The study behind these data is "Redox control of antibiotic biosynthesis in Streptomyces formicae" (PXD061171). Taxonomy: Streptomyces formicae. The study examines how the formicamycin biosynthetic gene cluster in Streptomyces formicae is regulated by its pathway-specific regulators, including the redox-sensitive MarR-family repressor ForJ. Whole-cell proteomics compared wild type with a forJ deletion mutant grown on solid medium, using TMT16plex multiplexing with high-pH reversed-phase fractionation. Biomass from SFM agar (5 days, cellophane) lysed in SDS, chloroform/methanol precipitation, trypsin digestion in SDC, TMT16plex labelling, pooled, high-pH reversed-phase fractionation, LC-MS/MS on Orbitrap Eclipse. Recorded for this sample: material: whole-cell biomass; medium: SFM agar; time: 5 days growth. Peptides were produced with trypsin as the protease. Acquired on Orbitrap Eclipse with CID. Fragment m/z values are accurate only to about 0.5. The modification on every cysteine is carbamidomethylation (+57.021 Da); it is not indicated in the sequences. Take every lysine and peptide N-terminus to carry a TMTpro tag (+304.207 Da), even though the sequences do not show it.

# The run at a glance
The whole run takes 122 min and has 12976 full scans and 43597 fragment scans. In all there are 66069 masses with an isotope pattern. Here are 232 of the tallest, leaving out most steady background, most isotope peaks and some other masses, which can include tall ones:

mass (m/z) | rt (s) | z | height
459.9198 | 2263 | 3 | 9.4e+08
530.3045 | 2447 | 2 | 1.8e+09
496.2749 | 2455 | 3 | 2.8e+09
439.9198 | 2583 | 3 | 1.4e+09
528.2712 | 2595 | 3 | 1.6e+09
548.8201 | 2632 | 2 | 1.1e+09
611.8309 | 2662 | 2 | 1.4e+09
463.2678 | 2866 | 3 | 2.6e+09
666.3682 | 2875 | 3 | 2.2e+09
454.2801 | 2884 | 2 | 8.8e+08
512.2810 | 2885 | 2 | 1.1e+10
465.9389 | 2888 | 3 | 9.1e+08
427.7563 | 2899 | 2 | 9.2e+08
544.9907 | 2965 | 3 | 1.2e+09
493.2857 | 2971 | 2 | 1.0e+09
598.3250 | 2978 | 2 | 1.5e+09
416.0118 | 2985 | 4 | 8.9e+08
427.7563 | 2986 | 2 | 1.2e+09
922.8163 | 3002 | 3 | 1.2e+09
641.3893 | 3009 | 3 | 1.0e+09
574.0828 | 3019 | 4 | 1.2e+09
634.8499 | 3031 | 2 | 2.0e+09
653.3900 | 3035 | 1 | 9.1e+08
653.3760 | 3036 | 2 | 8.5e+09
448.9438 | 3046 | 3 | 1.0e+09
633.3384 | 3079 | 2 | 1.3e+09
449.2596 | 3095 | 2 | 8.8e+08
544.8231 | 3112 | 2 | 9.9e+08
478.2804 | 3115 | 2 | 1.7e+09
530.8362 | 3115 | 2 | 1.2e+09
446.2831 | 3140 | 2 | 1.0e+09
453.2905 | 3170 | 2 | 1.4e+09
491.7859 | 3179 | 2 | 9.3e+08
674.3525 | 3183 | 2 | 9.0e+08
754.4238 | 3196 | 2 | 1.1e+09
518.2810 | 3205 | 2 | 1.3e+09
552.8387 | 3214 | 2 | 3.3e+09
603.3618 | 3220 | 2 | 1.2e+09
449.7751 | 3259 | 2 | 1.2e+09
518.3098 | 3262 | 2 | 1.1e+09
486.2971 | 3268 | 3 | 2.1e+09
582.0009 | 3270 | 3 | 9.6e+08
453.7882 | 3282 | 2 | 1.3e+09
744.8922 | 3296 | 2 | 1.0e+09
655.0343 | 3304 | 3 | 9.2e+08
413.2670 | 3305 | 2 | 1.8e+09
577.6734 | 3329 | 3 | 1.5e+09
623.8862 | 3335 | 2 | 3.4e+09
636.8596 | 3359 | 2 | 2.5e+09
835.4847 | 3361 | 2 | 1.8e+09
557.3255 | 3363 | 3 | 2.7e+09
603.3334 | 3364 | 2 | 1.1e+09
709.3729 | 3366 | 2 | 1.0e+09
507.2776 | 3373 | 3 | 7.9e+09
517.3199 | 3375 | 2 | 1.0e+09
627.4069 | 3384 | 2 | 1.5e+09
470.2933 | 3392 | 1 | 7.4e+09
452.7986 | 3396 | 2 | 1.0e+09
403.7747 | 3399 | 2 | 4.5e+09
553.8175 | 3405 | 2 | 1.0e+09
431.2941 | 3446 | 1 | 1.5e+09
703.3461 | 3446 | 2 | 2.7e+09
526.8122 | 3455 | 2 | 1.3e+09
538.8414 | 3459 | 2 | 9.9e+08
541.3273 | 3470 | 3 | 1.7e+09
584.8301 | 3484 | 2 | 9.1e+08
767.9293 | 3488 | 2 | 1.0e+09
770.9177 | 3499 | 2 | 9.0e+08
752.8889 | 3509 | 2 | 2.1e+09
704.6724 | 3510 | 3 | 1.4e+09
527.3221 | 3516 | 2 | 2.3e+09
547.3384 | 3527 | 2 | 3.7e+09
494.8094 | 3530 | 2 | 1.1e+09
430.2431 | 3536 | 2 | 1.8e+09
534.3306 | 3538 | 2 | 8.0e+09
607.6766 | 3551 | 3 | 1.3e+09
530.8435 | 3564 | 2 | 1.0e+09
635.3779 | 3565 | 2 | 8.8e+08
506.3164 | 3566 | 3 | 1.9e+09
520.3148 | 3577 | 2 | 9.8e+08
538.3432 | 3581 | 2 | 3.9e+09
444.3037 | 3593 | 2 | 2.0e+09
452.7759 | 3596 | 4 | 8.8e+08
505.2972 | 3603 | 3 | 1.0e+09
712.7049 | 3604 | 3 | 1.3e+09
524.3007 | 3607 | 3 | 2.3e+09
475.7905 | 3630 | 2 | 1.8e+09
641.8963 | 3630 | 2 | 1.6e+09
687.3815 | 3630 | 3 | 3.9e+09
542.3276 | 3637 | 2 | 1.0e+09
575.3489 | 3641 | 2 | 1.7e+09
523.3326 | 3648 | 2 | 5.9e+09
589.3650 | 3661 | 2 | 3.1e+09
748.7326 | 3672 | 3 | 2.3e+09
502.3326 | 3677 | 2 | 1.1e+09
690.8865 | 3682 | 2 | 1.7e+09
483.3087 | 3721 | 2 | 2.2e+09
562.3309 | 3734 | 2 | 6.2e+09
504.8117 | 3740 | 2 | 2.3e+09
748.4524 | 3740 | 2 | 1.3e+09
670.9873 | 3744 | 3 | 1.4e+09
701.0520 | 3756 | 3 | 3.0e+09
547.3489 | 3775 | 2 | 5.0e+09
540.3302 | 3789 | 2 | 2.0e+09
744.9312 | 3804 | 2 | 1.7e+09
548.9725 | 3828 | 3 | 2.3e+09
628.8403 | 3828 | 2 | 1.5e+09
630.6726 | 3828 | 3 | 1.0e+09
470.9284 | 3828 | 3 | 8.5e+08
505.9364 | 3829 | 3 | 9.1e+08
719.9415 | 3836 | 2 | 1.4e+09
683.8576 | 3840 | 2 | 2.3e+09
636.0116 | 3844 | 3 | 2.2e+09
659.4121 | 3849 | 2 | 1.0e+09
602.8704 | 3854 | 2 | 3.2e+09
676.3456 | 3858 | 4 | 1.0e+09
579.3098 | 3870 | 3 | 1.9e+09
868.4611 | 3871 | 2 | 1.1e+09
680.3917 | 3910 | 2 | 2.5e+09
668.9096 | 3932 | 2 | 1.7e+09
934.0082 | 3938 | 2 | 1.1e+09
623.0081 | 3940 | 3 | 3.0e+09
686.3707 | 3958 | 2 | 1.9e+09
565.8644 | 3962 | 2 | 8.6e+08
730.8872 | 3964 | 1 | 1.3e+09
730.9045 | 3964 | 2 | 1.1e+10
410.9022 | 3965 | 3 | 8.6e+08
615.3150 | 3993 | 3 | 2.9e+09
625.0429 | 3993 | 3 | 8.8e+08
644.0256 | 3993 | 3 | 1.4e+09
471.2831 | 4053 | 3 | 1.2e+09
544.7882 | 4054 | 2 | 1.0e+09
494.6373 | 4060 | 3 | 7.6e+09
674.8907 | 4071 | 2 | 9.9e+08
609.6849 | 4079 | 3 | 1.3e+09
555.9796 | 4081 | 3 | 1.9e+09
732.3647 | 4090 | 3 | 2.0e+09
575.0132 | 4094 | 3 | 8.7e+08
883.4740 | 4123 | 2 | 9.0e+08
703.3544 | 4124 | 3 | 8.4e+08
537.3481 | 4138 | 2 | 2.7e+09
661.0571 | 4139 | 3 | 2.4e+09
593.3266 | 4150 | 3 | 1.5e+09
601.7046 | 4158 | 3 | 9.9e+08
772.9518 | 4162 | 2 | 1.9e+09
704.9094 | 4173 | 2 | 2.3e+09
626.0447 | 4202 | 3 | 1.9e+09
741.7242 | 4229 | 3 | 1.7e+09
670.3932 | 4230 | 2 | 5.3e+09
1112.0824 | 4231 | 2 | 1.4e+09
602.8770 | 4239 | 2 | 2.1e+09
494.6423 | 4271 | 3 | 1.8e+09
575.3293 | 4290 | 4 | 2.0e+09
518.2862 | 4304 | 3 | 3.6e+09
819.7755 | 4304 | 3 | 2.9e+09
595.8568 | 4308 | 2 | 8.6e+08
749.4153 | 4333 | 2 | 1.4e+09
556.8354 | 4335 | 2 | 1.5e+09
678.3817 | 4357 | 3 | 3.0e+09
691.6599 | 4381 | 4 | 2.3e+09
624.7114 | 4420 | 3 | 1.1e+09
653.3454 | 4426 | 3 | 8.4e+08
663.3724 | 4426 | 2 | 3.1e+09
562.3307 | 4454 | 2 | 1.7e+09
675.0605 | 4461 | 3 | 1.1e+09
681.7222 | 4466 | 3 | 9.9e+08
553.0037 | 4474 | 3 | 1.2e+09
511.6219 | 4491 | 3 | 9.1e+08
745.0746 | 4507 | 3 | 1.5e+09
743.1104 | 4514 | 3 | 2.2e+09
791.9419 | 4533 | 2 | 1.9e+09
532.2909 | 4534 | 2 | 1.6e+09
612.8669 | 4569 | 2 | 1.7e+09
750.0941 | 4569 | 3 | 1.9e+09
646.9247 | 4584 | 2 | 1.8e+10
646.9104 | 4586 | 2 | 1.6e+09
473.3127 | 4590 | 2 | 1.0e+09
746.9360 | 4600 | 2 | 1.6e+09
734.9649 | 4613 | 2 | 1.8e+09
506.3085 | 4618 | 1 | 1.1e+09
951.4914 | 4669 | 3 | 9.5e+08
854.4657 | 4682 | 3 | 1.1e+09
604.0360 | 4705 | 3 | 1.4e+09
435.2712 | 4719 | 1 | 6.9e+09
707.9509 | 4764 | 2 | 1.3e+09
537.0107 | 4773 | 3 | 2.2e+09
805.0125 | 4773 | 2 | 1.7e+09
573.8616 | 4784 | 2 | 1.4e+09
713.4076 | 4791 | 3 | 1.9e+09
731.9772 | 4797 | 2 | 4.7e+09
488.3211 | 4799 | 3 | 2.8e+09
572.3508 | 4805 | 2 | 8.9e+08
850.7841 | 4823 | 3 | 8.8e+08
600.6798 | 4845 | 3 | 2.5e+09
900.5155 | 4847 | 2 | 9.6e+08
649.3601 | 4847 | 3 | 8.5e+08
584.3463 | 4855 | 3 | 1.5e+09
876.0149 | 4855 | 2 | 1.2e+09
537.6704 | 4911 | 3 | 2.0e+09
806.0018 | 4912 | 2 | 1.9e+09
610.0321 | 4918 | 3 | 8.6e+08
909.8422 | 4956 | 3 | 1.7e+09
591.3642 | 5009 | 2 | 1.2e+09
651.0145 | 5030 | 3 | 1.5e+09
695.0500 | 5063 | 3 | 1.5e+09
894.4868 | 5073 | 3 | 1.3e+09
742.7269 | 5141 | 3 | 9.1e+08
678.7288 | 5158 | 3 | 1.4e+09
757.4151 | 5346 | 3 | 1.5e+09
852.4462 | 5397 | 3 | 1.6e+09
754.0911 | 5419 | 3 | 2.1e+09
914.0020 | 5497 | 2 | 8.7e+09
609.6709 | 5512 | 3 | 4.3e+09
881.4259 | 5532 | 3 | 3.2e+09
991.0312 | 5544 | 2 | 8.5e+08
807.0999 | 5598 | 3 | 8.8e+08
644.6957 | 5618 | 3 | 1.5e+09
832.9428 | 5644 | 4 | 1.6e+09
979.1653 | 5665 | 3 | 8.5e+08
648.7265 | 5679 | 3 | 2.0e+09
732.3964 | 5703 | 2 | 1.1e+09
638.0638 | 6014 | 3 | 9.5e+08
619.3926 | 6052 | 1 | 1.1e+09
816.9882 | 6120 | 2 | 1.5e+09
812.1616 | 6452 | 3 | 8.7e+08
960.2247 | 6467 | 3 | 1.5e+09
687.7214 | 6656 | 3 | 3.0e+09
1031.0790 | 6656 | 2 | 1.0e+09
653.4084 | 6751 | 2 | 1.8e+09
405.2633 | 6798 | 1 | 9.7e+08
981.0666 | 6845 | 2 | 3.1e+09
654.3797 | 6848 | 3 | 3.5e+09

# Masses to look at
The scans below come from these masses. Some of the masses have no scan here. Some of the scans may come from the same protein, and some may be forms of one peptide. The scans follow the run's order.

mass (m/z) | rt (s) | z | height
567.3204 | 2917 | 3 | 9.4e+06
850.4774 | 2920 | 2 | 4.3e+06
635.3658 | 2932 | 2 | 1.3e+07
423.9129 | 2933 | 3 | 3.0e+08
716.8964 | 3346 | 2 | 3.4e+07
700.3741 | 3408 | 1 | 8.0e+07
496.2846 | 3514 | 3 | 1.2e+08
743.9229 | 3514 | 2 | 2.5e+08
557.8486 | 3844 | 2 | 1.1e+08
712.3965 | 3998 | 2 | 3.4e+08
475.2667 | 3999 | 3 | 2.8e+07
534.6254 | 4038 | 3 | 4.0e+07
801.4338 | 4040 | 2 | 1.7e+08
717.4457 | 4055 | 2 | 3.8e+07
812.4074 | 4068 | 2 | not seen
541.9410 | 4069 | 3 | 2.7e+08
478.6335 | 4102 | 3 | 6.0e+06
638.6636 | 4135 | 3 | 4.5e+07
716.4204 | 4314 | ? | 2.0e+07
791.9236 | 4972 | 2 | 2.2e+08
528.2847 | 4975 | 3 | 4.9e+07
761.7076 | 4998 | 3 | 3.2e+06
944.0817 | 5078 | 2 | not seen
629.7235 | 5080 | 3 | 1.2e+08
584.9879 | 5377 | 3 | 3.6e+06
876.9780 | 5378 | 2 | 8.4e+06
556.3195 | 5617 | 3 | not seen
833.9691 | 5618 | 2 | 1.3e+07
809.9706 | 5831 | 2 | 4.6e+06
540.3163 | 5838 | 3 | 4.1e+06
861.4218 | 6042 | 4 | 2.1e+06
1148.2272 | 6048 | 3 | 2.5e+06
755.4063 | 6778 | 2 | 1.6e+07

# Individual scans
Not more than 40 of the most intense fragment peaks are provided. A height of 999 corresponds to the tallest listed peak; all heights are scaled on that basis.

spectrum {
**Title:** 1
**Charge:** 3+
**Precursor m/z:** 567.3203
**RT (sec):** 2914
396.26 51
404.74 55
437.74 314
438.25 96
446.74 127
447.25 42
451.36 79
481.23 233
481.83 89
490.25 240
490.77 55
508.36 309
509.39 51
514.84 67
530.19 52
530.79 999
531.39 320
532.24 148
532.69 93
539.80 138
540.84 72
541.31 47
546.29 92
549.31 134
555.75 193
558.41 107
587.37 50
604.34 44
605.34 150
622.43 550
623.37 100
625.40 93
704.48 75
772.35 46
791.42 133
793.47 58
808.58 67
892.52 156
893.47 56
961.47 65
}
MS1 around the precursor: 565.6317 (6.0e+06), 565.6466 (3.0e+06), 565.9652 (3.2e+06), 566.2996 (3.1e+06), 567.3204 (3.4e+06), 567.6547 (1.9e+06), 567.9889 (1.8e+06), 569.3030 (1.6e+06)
Best match: DSNATVSVNGK
Conf.: firm, 99%
Source protein: Dimeric protein (KY5_3683c, A0A291QAI4)
Fragment annotation:
mz,ion
404.74,y5(2+)
437.74,b6-H2O(2+)
446.74,b6(2+)
451.36,y1
481.23,b7-H2O(2+)
490.25,b7(2+) or y2-H2O
508.36,y2
509.39,y2 isotope
530.79,b8-H2O(2+)
539.80,b8(2+)
605.34,y3-NH3
622.43,y3
623.37,y3 isotope
625.40,b10(2+)
704.48,y4-NH3
793.47,b5
808.58,y5
892.52,b6
893.47,b6 isotope
961.47,b7-H2O

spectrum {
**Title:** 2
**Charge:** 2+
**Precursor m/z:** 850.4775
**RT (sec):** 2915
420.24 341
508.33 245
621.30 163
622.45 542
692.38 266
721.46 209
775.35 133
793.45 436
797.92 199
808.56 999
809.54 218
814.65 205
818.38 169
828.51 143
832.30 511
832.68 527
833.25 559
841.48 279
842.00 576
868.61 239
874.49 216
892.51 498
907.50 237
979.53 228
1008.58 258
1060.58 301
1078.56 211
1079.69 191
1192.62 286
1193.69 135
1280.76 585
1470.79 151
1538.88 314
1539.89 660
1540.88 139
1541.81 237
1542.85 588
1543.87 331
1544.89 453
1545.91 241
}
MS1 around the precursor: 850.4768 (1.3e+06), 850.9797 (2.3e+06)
The same neutral mass as scan 1, at another charge and at about the same time. Recurring here: that scan's b5, b6, y2, y3 and y5.
Best match: DSNATVSVNGK
Conf.: firm, 99%
Source protein: Dimeric protein (KY5_3683c, A0A291QAI4)
Fragment annotation:
mz,ion
420.24,b1
508.33,y2
621.30,b3
622.45,y3
692.38,b4
721.46,y4
775.35,b5-H2O
793.45,b5
808.56,y5
809.54,y5 isotope
841.48,p-H2O(2+)
874.49,b6-H2O
892.51,b6
907.50,y6
979.53,b7
1008.58,y7
1060.58,b8-H2O
1078.56,b8
1079.69,y8
1192.62,b9
1193.69,y9
1280.76,y10

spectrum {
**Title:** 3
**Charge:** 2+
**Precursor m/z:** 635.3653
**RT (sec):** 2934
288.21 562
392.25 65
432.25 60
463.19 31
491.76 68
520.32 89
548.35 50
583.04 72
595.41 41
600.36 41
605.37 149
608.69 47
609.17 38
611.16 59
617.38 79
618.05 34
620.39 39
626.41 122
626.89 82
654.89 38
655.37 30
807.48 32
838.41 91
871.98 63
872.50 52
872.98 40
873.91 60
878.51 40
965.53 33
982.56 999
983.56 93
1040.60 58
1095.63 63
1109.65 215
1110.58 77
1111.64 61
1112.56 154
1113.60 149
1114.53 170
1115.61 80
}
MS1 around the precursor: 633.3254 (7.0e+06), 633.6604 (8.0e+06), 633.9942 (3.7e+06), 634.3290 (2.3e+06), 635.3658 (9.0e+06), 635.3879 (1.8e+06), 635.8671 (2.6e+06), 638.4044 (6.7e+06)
Best match: SAGLPHDLR
Conf.: good, 95%
Source protein: NADH-quinone oxidoreductase subunit D (nuoD, A0A291QDT1)
Fragment annotation:
mz,ion
288.21,y2
392.25,b1
463.19,b2
520.32,b3
605.37,a4
620.39,y5-NH3
626.41,p-H2O(2+)
807.48,y7
878.51,y8
965.53,b7-NH3
982.56,b7
983.56,b7 isotope
1095.63,b8

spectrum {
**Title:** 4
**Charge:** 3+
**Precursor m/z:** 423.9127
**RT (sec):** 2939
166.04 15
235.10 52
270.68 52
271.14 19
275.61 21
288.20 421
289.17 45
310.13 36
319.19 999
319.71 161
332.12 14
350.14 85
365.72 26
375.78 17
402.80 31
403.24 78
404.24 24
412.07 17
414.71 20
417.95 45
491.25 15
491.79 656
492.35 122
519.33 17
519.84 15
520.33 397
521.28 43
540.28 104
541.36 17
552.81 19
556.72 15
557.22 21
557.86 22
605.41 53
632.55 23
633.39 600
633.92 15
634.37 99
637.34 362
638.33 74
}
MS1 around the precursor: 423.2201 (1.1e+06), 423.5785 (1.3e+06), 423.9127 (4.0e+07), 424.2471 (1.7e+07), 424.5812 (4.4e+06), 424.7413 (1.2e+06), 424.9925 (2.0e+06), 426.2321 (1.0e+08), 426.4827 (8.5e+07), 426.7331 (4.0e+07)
Best match: SAGLPHDLR
Conf.: firm, 99%
Source protein: NADH-quinone oxidoreductase subunit D (nuoD, A0A291QDT1)
Fragment annotation:
mz,ion
270.68,y4(2+)
288.20,y2
310.13,y5-H2O(2+)
319.19,y5(2+)
365.72,b5(2+)
403.24,y3
491.79,b7(2+)
492.35,a3
520.33,b3
521.28,b3 isotope
540.28,y4
541.36,y4 isotope
633.39,b4
637.34,y5
638.33,y5 isotope

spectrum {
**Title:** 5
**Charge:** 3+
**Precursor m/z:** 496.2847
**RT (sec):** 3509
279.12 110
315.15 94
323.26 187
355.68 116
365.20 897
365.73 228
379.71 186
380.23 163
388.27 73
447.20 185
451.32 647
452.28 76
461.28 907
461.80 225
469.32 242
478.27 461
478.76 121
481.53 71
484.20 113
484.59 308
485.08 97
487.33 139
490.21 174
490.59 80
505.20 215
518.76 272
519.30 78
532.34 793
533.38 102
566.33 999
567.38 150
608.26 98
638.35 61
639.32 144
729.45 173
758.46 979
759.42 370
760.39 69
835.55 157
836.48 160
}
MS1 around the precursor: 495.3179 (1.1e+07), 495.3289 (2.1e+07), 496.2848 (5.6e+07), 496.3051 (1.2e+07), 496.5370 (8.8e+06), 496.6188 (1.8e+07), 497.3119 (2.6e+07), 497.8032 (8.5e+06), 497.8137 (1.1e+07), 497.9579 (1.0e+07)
Best match: NLPEYDK
Conf.: firm, 99%
Source protein: NADH-quinone oxidoreductase subunit D (nuoD, A0A291QDT1)
Fragment annotation:
mz,ion
365.20,y3(2+)
379.71,b4(2+)
451.32,y1
461.28,b5(2+)
469.32,y5-H2O(2+)
478.27,y5(2+)
490.59,p-H2O(3+)
518.76,b6(2+)
532.34,b2
533.38,b2 isotope
566.33,y2
567.38,y2 isotope
729.45,y3
758.46,b4
759.42,b4 isotope

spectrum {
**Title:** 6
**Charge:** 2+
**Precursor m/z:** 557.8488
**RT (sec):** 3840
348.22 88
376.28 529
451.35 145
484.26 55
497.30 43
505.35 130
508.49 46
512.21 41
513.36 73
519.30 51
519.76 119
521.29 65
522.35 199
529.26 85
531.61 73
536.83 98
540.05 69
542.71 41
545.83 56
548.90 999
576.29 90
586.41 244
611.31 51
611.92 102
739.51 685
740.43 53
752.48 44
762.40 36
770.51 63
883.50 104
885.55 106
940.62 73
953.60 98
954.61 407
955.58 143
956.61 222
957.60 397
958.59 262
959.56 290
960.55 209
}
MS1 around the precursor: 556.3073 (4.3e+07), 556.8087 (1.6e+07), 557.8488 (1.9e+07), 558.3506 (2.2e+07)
Best match: APLPSLGR
Conf.: firm, 98%
Source protein: Transcriptional regulator, MerR family (KY5_1112c, A0A291Q2Z2)
Fragment annotation:
mz,ion
348.22,a1
376.28,b1
512.21,y5-NH3
529.26,y5
548.90,p-H2O(2+)
586.41,b3
739.51,y7
740.43,y7 isotope
752.48,b5-H2O
770.51,b5
883.50,b6
940.62,b7

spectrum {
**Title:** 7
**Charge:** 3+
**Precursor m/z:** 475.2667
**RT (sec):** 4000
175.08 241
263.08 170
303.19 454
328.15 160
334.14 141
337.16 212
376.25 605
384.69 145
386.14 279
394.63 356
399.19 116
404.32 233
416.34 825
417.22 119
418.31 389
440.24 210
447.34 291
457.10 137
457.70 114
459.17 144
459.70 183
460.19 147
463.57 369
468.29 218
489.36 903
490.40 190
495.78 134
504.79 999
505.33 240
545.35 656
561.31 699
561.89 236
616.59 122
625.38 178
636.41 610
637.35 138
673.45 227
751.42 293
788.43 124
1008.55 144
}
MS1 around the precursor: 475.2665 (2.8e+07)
Best match: IAFDQEIQR
Conf.: firm, 99%
Source protein: Lysine--tRNA ligase (lysS, A0A291QD73)
Fragment annotation:
mz,ion
175.08,y1
303.19,y2
328.15,y5-H2O(2+)
337.16,y5(2+)
376.25,b4(2+)
394.63,y6(2+)
399.19,y3-NH3
416.34,y3
417.22,y3 isotope
418.31,b1
440.24,b5(2+)
468.29,y7(2+)
489.36,b2
490.40,b2 isotope
504.79,b6(2+)
545.35,y4
561.31,b7(2+)
616.59,b8-H2O(2+)
625.38,b8(2+)
636.41,b3
637.35,b3 isotope
673.45,y5
751.42,b4
788.43,y6
1008.55,b6

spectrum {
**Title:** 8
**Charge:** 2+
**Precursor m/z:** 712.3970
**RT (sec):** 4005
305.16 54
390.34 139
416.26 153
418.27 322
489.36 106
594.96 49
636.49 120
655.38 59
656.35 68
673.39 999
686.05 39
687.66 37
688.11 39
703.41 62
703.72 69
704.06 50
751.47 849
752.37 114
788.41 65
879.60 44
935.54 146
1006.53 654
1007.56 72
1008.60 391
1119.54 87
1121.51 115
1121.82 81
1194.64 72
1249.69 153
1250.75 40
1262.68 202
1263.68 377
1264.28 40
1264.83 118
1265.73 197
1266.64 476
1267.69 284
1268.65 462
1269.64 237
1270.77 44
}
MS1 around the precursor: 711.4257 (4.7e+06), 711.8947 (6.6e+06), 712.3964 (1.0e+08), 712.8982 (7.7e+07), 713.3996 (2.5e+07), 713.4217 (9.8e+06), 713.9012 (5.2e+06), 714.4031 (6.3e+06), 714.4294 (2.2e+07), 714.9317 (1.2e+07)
The same neutral mass as scan 7, at another charge and at about the same time. The peaks in common include that scan's b1, b2, b3, b4, b6, y3, y5 and y6.
Best match: IAFDQEIQR
Conf.: firm, 99%
Source protein: Lysine--tRNA ligase (lysS, A0A291QD73)
Fragment annotation:
mz,ion
390.34,a1
416.26,y3
418.27,b1
489.36,b2
636.49,b3
655.38,y5-H2O
656.35,y5-NH3
673.39,y5
703.41,p-H2O(2+)
751.47,b4
752.37,b4 isotope
788.41,y6
879.60,b5
935.54,y7
1006.53,y8
1007.56,y8 isotope
1008.60,b6
1121.51,b7
1249.69,b8
1250.75,b8 isotope

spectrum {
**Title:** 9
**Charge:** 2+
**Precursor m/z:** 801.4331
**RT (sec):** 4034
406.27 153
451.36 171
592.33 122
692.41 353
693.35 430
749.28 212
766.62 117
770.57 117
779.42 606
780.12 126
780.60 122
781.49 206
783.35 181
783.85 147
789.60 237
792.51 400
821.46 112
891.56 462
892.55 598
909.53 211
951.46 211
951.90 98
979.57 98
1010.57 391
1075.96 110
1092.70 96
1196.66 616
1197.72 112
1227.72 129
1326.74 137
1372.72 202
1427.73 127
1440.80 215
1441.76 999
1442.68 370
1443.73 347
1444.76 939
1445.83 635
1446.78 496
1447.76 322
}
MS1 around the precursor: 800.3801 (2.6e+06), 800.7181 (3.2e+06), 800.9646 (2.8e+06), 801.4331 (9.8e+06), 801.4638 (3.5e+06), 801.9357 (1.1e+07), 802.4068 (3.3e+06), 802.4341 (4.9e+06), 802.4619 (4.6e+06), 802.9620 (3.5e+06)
Best match: TWTQGTTFVTR
Conf.: firm, 99%
Source protein: NADH-quinone oxidoreductase subunit D (nuoD, A0A291QDT1)
Fragment annotation:
mz,ion
406.27,b1
592.33,b2
693.35,b3
781.49,y7
792.51,p-H2O(2+)
821.46,b4
909.53,y8
979.57,b6
1010.57,y9
1196.66,y10
1197.72,y10 isotope
1227.72,b8
1326.74,b9
1427.73,b10

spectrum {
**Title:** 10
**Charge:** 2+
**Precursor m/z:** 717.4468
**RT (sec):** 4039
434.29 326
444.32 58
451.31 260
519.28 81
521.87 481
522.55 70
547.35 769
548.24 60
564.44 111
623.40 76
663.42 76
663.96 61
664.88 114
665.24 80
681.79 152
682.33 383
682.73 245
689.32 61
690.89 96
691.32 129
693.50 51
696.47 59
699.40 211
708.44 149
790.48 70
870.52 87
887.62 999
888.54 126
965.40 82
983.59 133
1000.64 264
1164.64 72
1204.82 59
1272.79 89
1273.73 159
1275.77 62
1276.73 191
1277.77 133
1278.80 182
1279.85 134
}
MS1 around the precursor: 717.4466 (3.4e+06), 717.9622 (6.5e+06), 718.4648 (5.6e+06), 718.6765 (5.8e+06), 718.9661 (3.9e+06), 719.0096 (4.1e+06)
Best match: ELPPEIK
Conf.: firm, 99%
Source protein: Lysine--tRNA ligase (lysS, A0A291QD73)
Fragment annotation:
mz,ion
434.29,b1
444.32,y5(2+)
451.31,y1
519.28,a2
547.35,b2
548.24,b2 isotope
564.44,y2
693.50,y3
708.44,p-H2O(2+)
790.48,y4
870.52,b5
887.62,y5
888.54,y5 isotope
983.59,b6
1000.64,y6

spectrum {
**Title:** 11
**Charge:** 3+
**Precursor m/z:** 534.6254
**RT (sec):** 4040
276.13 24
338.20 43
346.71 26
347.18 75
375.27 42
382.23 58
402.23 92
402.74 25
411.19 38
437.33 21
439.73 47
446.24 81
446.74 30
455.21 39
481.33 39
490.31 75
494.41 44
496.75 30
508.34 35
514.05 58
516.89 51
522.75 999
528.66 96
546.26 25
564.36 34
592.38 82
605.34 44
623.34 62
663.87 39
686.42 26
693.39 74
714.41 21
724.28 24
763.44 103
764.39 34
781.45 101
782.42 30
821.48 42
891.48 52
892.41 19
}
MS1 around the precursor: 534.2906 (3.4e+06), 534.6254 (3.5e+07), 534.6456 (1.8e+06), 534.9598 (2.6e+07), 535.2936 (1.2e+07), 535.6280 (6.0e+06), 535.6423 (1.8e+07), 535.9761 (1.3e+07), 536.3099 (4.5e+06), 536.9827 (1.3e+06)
Same neutral mass as scan 9, in a different charge state and at about the same time. The peaks in common include that scan's b2, b3, b4 and y7.
Best match: TWTQGTTFVTR
Conf.: firm, 99%
Source protein: NADH-quinone oxidoreductase subunit D (nuoD, A0A291QDT1)
Fragment annotation:
mz,ion
276.13,y2
375.27,y3
439.73,b5(2+)
446.24,y8-H2O(2+)
455.21,y8(2+)
490.31,b6(2+)
528.66,p-H2O(3+)
564.36,a2
592.38,b2
623.34,y5
663.87,b9(2+)
693.39,b3
714.41,b10(2+)
763.44,y7-H2O
781.45,y7
782.42,y7 isotope
821.48,b4
891.48,y8-H2O
892.41,y8-H2O isotope

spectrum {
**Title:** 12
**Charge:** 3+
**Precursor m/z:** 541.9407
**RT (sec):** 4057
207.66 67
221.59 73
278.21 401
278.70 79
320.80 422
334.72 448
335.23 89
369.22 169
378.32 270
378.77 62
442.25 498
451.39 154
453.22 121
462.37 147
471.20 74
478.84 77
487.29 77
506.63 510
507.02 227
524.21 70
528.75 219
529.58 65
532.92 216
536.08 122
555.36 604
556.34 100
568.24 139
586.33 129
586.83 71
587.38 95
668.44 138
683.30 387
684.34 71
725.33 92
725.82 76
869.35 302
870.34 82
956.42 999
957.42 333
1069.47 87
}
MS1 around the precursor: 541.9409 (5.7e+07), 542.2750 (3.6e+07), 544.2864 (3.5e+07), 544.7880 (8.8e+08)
Best match: HLISWDDYDR
Conf.: firm, 99%
Source protein: Lysine--tRNA ligase (lysS, A0A291QD73)
Fragment annotation:
mz,ion
221.59,b1(2+)
278.21,b2(2+)
334.72,b3(2+)
378.32,b4(2+)
442.25,b1
453.22,y3
462.37,b5-H2O(2+)
471.20,b5(2+)
478.84,y7(2+)
528.75,b6(2+)
536.08,p-H2O(3+)
555.36,b2
556.34,b2 isotope
568.24,y4
586.33,b7(2+)
668.44,b3
683.30,y5
684.34,y5 isotope
725.33,b9(2+)
869.35,y6
870.34,y6 isotope
956.42,y7
957.42,y7 isotope
1069.47,y8

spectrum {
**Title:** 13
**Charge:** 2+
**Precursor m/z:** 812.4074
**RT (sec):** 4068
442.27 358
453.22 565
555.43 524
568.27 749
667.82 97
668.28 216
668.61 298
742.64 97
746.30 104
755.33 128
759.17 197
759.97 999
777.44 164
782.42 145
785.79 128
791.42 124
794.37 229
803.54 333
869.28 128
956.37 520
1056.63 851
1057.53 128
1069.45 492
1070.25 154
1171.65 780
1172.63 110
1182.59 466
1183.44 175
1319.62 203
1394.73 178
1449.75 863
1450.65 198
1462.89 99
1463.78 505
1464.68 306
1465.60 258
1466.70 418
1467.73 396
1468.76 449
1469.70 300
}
Same neutral mass as scan 12, at another charge and at about the same time. The peaks in common include that scan's b1, b2, b3, y3, y4, y6, y7 and y8.
Best match: HLISWDDYDR
Conf.: firm, 99%
Source protein: Lysine--tRNA ligase (lysS, A0A291QD73)
Fragment annotation:
mz,ion
442.27,b1
453.22,y3
555.43,b2
568.27,y4
667.82,b8(2+)
668.61,b3
803.54,p-H2O(2+)
869.28,y6
956.37,y7
1056.63,b6
1057.53,b6 isotope
1069.45,y8
1070.25,y8 isotope
1171.65,b7
1172.63,b7 isotope
1182.59,y9
1183.44,y9 isotope
1449.75,b9
1450.65,b9 isotope

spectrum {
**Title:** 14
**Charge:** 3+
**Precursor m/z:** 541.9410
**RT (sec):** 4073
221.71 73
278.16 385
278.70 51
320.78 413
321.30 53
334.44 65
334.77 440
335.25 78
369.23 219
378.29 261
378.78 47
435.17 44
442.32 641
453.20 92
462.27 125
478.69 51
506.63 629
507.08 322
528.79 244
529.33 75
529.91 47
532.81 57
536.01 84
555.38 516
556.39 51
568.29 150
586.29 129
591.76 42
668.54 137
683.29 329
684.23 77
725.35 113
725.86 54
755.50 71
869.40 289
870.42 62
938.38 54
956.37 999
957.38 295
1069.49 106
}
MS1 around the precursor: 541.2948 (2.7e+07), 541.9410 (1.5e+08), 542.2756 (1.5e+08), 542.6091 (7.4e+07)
The same precursor as scan 12 and at about the same time. Recurring here: scan 12's b9(2+), y3, y4, y5, y6, y7, y7(2+) and y8.
Best match: HLISWDDYDR
Conf.: firm, 99%
Source protein: Lysine--tRNA ligase (lysS, A0A291QD73)
Fragment annotation:
mz,ion
221.71,b1(2+)
278.16,b2(2+)
334.77,b3(2+)
369.23,b4-H2O(2+)
378.29,b4(2+)
442.32,b1
453.20,y3
462.27,b5-H2O(2+)
478.69,y7(2+)
528.79,b6(2+)
536.01,p-H2O(3+)
555.38,b2
556.39,b2 isotope
568.29,y4
586.29,b7(2+)
591.76,y9(2+)
668.54,b3
683.29,y5
684.23,y5 isotope
725.35,b9(2+)
755.50,b4
869.40,y6
870.42,y6 isotope
938.38,y7-H2O
956.37,y7
957.38,y7 isotope
1069.49,y8

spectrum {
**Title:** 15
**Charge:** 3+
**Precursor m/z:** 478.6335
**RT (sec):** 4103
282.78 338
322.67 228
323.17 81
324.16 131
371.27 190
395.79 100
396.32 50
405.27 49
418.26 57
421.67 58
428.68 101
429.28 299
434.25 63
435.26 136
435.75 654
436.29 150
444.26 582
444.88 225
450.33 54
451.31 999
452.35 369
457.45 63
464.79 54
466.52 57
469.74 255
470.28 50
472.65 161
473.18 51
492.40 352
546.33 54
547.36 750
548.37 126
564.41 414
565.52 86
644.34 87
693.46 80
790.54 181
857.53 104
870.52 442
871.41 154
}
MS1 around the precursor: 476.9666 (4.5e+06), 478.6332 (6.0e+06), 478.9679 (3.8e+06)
Same neutral mass as scan 10, at another charge. The peaks in common include scan 10's b1, b2, b5, y1, y2, y3, y4 and y5(2+).
Best match: ELPPEIK
Conf.: firm, 99%
Source protein: Lysine--tRNA ligase (lysS, A0A291QD73)
Fragment annotation:
mz,ion
282.78,y2(2+)
322.67,b3(2+)
371.27,b4(2+)
395.79,y4(2+)
434.25,b1
435.75,b5(2+)
444.26,y5(2+)
451.31,y1
452.35,y1 isotope
472.65,p-H2O(3+)
492.40,b6(2+)
546.33,y2-H2O
547.36,b2
548.37,b2 isotope
564.41,y2
565.52,y2 isotope
644.34,b3
693.46,y3
790.54,y4
870.52,b5
871.41,b5 isotope

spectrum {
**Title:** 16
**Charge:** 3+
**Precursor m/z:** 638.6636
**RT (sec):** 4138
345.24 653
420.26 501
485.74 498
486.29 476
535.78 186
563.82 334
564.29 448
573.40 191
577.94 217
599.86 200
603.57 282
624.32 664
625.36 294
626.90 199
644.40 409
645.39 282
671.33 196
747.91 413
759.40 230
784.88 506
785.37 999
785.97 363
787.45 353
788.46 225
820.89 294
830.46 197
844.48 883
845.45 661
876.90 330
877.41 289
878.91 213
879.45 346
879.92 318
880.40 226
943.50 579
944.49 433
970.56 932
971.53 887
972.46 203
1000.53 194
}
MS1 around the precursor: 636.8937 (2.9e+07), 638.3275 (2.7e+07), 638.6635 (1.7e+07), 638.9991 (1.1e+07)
Best match: unknown

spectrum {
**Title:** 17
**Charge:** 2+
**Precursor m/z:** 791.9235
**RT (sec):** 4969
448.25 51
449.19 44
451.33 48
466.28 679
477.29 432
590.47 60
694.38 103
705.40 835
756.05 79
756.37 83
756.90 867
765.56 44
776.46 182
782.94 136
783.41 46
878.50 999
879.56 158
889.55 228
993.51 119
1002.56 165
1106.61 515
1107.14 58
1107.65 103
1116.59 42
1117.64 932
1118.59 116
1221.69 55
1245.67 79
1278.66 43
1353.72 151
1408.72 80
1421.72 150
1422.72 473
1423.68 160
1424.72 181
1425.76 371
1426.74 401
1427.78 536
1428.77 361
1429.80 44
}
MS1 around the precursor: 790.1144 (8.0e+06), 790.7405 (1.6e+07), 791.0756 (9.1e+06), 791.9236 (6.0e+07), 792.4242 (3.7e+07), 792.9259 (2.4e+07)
Best match: GDIDAILDQYR
Conf.: firm, 99%
Source protein: Lysine--tRNA ligase (lysS, A0A291QD73)
Fragment annotation:
mz,ion
448.25,y3-H2O
466.28,y3
477.29,b2
590.47,b3
694.38,y5
705.40,b4
776.46,b5
782.94,p-H2O(2+)
878.50,y7
879.56,y7 isotope
889.55,b6
993.51,y8
1002.56,b7
1106.61,y9
1117.64,b8
1118.59,b8 isotope
1221.69,y10
1245.67,b9
1408.72,b10

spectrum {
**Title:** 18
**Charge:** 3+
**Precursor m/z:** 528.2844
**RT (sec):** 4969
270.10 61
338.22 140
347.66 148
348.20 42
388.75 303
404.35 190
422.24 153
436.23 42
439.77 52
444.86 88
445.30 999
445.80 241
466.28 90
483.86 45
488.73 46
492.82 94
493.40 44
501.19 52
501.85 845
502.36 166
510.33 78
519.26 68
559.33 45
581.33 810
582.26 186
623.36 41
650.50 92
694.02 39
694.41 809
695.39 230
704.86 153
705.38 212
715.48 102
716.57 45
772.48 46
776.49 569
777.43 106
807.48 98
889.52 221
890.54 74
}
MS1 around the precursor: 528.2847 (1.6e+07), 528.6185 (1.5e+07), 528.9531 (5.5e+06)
Same neutral mass as scan 17, at another charge and at about the same time. Shared peaks include that scan's b4, b5, b6, y3 and y5.
Best match: GDIDAILDQYR
Conf.: firm, 99%
Source protein: Lysine--tRNA ligase (lysS, A0A291QD73)
Fragment annotation:
mz,ion
338.22,y2
347.66,y5(2+)
388.75,b5(2+)
404.35,y6(2+)
439.77,y7(2+)
445.30,b6(2+)
466.28,y3
492.82,b7-H2O(2+)
501.85,b7(2+)
559.33,b8(2+)
581.33,y4
582.26,y4 isotope
623.36,b9(2+)
694.41,y5
695.39,y5 isotope
704.86,b10(2+)
705.38,b4
776.49,b5
777.43,b5 isotope
807.48,y6
889.52,b6
890.54,b6 isotope

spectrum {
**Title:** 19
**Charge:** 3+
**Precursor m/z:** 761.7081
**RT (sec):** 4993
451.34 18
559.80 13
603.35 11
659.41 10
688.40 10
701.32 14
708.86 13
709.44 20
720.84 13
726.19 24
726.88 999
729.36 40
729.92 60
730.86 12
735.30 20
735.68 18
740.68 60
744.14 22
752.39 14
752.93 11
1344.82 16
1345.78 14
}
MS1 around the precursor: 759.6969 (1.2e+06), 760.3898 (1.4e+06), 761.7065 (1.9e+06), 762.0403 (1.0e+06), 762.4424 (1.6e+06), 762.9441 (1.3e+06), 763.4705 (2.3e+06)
Best match: no confident match

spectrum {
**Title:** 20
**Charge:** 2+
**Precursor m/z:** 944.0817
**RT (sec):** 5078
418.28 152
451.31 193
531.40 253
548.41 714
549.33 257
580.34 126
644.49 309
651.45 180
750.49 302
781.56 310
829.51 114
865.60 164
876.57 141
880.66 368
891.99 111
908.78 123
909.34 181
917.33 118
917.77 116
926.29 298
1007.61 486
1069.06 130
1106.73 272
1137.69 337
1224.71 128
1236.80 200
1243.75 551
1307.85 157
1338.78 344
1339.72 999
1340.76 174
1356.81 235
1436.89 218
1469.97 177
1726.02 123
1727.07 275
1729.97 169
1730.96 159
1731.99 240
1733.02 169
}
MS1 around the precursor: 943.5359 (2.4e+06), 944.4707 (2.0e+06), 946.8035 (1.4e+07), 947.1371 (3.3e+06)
Best match: LLIHVAADVAEK
Conf.: firm, 99%
Source protein: Urease subunit gamma (ureA, A0A291Q1H9)
Fragment annotation:
mz,ion
418.28,b1
451.31,y1
531.40,b2
580.34,y2
644.49,b3
651.45,y3
750.49,y4
781.56,b4
865.60,y5
880.66,b5
1007.61,y7
1106.73,y8
1137.69,b8
1236.80,b9
1243.75,y9
1307.85,b10
1356.81,y10
1436.89,b11
1469.97,y11

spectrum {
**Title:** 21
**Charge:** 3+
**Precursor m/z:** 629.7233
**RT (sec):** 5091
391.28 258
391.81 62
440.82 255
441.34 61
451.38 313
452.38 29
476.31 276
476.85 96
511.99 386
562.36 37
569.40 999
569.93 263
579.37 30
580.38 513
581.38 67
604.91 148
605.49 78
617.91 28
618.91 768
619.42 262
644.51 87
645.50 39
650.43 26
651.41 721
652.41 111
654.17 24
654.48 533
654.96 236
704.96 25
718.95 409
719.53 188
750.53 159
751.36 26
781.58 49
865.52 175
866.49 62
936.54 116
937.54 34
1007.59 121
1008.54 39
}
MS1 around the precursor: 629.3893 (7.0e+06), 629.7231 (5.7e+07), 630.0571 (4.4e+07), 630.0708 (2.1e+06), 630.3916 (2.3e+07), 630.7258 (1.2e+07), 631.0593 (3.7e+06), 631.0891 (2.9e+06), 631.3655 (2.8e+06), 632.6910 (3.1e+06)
The same neutral mass as scan 20, at another charge and at about the same time. Recurring here: that scan's b3, b4, y1, y2, y3, y4, y5 and y7.
Best match: LLIHVAADVAEK
Conf.: firm, 99%
Source protein: Urease subunit gamma (ureA, A0A291Q1H9)
Fragment annotation:
mz,ion
391.28,b4(2+)
440.82,b5(2+)
451.38,y1
452.38,y1 isotope
476.31,b6(2+)
511.99,b7(2+)
562.36,y2-H2O
569.40,b8(2+)
580.38,y2
581.38,y2 isotope
618.91,b9(2+)
644.51,b3
651.41,y3
652.41,y3 isotope
654.48,b10(2+)
718.95,b11(2+)
750.53,y4
751.36,y4 isotope
781.58,b4
865.52,y5
866.49,y5 isotope
936.54,y6
937.54,y6 isotope
1007.59,y7
1008.54,y7 isotope

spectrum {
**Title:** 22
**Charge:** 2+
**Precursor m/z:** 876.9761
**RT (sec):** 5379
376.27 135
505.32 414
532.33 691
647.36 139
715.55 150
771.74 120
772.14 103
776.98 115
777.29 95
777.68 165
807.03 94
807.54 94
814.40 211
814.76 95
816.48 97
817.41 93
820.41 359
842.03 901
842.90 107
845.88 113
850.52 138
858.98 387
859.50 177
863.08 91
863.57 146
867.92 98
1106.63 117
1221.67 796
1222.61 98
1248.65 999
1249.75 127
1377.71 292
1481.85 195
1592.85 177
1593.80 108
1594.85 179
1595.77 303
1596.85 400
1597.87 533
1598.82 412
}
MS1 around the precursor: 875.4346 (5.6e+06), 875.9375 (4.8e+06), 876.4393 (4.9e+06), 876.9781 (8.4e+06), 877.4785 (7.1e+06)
Best match: AEPIVYEDFLPR
Conf.: firm, 99%
Source protein: 2-oxoadipate dioxygenase/decarboxylase (KY5_7873c, A0A291QME2)
Fragment annotation:
mz,ion
376.27,b1
505.32,b2
532.33,y4
647.36,y5
715.55,b4
814.40,b5
867.92,p-H2O(2+)
1106.63,b7
1221.67,b8
1222.61,b8 isotope
1248.65,y10
1249.75,y10 isotope
1377.71,y11
1481.85,b10

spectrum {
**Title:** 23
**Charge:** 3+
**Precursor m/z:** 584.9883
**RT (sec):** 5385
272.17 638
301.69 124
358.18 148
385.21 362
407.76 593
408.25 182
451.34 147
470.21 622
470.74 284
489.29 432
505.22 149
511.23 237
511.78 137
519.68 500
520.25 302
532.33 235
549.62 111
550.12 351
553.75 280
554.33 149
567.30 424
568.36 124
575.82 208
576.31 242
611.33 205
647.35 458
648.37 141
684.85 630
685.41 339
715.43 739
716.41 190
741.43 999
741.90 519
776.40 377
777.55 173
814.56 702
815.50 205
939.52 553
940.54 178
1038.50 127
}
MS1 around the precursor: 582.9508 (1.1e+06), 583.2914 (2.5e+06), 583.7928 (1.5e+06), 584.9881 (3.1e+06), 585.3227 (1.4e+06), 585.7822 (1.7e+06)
The same neutral mass as scan 22, in a different charge state and at about the same time. Recurring here: that scan's b2, b4, b5, y4 and y5.
Best match: AEPIVYEDFLPR
Conf.: firm, 99%
Source protein: 2-oxoadipate dioxygenase/decarboxylase (KY5_7873c, A0A291QME2)
Fragment annotation:
mz,ion
272.17,y2
301.69,b3(2+)
358.18,b4(2+)
385.21,y3
470.21,y7(2+)
489.29,b6(2+)
505.22,b2
511.23,y8-NH3(2+) or y8-H2O(2+)
519.68,y8(2+)
532.33,y4
553.75,b7(2+)
576.31,y9(2+)
611.33,b8(2+)
647.35,y5
648.37,y5 isotope
684.85,b9(2+)
715.43,b4
716.41,b4 isotope
741.43,b10(2+)
776.40,y6
777.55,y6 isotope
814.56,b5
815.50,b5 isotope
939.52,y7
940.54,y7 isotope
1038.50,y8

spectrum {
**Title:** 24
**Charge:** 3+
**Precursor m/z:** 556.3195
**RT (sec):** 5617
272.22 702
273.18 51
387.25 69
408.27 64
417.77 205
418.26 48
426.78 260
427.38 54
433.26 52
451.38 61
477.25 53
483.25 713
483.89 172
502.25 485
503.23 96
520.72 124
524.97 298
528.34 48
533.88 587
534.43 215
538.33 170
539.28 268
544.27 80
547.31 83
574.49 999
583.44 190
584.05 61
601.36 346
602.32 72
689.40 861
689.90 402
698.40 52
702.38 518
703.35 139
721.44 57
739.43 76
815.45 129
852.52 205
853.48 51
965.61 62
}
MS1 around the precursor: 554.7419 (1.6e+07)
Best match: VFTSLLTVDDPR
Conf.: good, 90%
Source protein: 2-oxoadipate dioxygenase/decarboxylase (KY5_7873c, A0A291QME2)
Fragment annotation:
mz,ion
272.22,y2
387.25,y3
408.27,y7(2+)
426.78,b5(2+)
483.25,b6(2+)
502.25,y4
503.23,y4 isotope
524.97,b7-H2O(2+)
533.88,b7(2+)
574.49,b8-H2O(2+)
583.44,b8(2+)
601.36,y5
602.32,y5 isotope
689.40,b10-H2O(2+)
698.40,b10(2+)
702.38,y6
703.35,y6 isotope
721.44,b4-H2O
739.43,b4
815.45,y7
852.52,b5
853.48,b5 isotope
965.61,b6

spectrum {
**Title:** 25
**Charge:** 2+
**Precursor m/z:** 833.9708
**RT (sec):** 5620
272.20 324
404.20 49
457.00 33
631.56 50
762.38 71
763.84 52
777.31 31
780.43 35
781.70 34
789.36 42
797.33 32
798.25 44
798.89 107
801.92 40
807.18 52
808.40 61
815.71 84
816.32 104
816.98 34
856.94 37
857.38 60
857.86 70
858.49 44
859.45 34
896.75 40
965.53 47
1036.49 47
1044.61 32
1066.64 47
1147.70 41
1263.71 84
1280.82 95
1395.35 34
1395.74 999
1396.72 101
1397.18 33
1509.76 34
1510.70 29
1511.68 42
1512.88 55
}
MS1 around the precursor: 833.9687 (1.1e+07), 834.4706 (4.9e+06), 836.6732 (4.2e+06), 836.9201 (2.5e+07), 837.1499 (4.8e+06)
The same neutral mass as scan 24, at another charge and at about the same time. Recurring here: scan 24's b6, y2 and y7.
Best match: VFTSLLTVDDPR
Conf.: firm, 99%
Source protein: 2-oxoadipate dioxygenase/decarboxylase (KY5_7873c, A0A291QME2)
Fragment annotation:
mz,ion
272.20,y2
404.20,b1
797.33,y7-H2O
815.71,y7
965.53,b6
1066.64,b7
1147.70,b8-H2O
1263.71,y11
1280.82,b9
1395.74,b10
1396.72,b10 isotope

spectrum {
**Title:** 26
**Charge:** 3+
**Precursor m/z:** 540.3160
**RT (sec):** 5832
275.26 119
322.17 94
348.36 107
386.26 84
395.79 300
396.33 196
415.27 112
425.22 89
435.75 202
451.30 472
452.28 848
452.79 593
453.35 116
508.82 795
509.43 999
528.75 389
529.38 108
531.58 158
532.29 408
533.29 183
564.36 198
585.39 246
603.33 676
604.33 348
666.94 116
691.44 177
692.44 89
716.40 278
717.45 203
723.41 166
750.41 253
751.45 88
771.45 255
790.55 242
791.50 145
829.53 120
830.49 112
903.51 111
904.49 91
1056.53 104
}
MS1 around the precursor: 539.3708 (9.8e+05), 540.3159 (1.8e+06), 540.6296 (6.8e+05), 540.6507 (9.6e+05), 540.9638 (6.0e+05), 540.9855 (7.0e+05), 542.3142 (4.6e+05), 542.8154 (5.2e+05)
Best match: GDTLVLLADELR
Conf.: good, 90%
Source protein: Putative non-ribosomal peptide synthetase (KY5_0489c, A0A291Q1X0)
Fragment annotation:
mz,ion
395.79,b5(2+)
415.27,y7(2+)
452.28,b6(2+)
508.82,b7(2+)
532.29,y4
533.29,y4 isotope
585.39,y5-H2O
603.33,y5
604.33,y5 isotope
691.44,b4
692.44,b4 isotope
716.40,y6
723.41,b11(2+)
790.55,b5
791.50,b5 isotope
829.53,y7
903.51,b6

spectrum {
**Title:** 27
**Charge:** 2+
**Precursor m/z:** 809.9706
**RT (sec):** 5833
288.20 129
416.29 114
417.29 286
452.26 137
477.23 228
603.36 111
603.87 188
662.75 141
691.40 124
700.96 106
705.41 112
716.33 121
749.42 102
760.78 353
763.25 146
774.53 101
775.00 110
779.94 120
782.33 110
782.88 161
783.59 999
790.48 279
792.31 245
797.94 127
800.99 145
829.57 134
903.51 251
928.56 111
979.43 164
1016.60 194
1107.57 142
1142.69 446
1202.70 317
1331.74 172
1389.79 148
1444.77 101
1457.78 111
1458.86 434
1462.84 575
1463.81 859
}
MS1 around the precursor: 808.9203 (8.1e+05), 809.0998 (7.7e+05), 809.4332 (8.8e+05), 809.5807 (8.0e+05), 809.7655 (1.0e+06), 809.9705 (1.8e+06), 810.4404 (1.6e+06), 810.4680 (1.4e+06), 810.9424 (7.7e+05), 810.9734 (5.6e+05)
Same neutral mass as scan 26, at another charge and at about the same time. Recurring here: that scan's b4, b5, b6, y5, y6 and y7.
Best match: GDTLVLLADELR
Conf.: firm, 99%
Source protein: Putative non-ribosomal peptide synthetase (KY5_0489c, A0A291Q1X0)
Fragment annotation:
mz,ion
288.20,y2
417.29,y3
477.23,b2
603.36,y5
691.40,b4
716.33,y6
790.48,b5
800.99,p-H2O(2+)
829.57,y7
903.51,b6
928.56,y8
1016.60,b7
1142.69,y10
1202.70,b9
1331.74,b10
1444.77,b11

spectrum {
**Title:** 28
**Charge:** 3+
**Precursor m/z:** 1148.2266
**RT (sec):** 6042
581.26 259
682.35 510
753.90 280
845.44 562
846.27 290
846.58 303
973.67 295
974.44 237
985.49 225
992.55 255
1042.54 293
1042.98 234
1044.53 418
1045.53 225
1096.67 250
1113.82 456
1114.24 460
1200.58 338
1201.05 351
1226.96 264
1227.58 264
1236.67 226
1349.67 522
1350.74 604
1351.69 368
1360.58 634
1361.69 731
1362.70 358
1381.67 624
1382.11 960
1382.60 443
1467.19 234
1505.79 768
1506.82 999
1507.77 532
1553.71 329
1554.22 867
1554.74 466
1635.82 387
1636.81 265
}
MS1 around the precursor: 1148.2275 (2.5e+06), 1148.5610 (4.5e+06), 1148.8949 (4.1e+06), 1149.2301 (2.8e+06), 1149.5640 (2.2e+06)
Best match: AAMTEALDELGVEYDGISQTAQYTSGVYR
Conf.: good, 90%
Source protein: Lysine--tRNA ligase (lysS, A0A291QD73)
Fragment annotation:
mz,ion
581.26,y5
682.35,y6
845.44,y7
846.27,y7 isotope
973.67,y8
985.49,b16(2+)
992.55,b7
1044.53,y9
1045.53,y9 isotope
1200.58,b20(2+)
1236.67,b9
1349.67,b10
1360.58,y12
1505.79,b12
1553.71,b27(2+)

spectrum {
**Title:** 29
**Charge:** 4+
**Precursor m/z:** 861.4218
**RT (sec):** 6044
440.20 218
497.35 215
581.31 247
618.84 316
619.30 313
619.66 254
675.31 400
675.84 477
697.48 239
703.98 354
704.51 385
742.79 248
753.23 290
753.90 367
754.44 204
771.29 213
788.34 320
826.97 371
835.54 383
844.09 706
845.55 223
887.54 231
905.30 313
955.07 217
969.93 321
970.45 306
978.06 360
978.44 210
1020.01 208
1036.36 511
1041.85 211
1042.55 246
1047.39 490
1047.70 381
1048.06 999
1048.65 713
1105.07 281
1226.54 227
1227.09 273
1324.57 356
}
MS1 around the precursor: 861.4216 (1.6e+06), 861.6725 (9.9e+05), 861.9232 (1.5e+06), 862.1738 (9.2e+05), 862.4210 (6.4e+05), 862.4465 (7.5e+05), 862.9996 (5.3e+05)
Best match: AAMTEALDELGVEYDGISQTAQYTSGVYR
Conf.: tentative, 60%
Source protein: Lysine--tRNA ligase (lysS, A0A291QD73), if the peptide is right
Fragment annotation:
mz,ion
440.20,b6(2+)
581.31,y5
845.55,y7
905.30,y16(2+)
969.93,y17(2+)
1041.85,b17(2+)
1047.39,y19(2+)
1226.54,y22(2+) or b21-H2O(2+)

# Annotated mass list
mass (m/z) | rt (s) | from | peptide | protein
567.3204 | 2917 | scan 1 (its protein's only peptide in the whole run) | DSNATVSVNGK | Dimeric protein (A0A291QAI4) (rests on one peptide)
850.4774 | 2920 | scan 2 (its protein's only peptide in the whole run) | DSNATVSVNGK | Dimeric protein (A0A291QAI4) (rests on one peptide)
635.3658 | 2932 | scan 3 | SAGLPHDLR | nuoD
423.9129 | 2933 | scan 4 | SAGLPHDLR | nuoD
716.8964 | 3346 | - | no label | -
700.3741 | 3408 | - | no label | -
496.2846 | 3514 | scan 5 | NLPEYDK | nuoD
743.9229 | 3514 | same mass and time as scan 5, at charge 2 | NLPEYDK | nuoD
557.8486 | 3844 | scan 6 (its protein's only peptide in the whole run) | APLPSLGR | Transcriptional regulator, MerR family (A0A291Q2Z2) (rests on one peptide)
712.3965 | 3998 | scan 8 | IAFDQEIQR | lysS
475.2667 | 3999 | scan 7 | IAFDQEIQR | lysS
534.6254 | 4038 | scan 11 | TWTQGTTFVTR | nuoD
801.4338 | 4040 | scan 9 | TWTQGTTFVTR | nuoD
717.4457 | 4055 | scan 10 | ELPPEIK | lysS
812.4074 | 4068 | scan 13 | HLISWDDYDR | lysS
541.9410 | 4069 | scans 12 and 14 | HLISWDDYDR | lysS
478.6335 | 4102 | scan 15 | ELPPEIK | lysS
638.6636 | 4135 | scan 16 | no label | -
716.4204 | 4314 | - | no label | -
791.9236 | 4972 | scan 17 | GDIDAILDQYR | lysS
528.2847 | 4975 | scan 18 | GDIDAILDQYR | lysS
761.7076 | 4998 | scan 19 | no label | -
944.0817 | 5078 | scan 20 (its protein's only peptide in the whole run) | LLIHVAADVAEK | ureA (rests on one peptide)
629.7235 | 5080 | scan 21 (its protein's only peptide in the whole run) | LLIHVAADVAEK | ureA (rests on one peptide)
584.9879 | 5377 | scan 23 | AEPIVYEDFLPR | 2-oxoadipate dioxygenase/decarboxylase (A0A291QME2)
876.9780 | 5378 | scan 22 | AEPIVYEDFLPR | 2-oxoadipate dioxygenase/decarboxylase (A0A291QME2)
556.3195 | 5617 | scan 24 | VFTSLLTVDDPR | 2-oxoadipate dioxygenase/decarboxylase (A0A291QME2)
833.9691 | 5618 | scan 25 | VFTSLLTVDDPR | 2-oxoadipate dioxygenase/decarboxylase (A0A291QME2)
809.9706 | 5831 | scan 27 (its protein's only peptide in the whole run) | GDTLVLLADELR | Putative non-ribosomal peptide synthetase (A0A291Q1X0) (rests on one peptide)
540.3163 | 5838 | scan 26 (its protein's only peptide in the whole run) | GDTLVLLADELR | Putative non-ribosomal peptide synthetase (A0A291Q1X0) (rests on one peptide)
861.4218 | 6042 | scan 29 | AAMTEALDELGVEYDGISQTAQYTSGVYR (uncertain) | lysS, if the peptide is right
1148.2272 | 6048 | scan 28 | AAMTEALDELGVEYDGISQTAQYTSGVYR | lysS
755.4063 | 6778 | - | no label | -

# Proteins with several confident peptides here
- Scans 3, 4, 5, 9 and 11: 3 peptides of NADH-quinone oxidoreductase subunit D (nuoD, A0A291QDT1). These scans cover residues 91-101, 219-225 and 260-268 of its 444 residues.
- Scans 7, 8, 10, 12, 13, 14, 15, 17, 18 and 28: 5 peptides of Lysine--tRNA ligase (lysS, A0A291QD73). These scans cover residues 71-80, 123-151, 162-172, 368-376 and 538-544 of its 585 residues. Scan 29 may belong here too.
- Scans 22, 23, 24 and 25: 2 peptides of 2-oxoadipate dioxygenase/decarboxylase (KY5_7873c, A0A291QME2). These scans cover residues 123-134 and 360-371 of its 444 residues.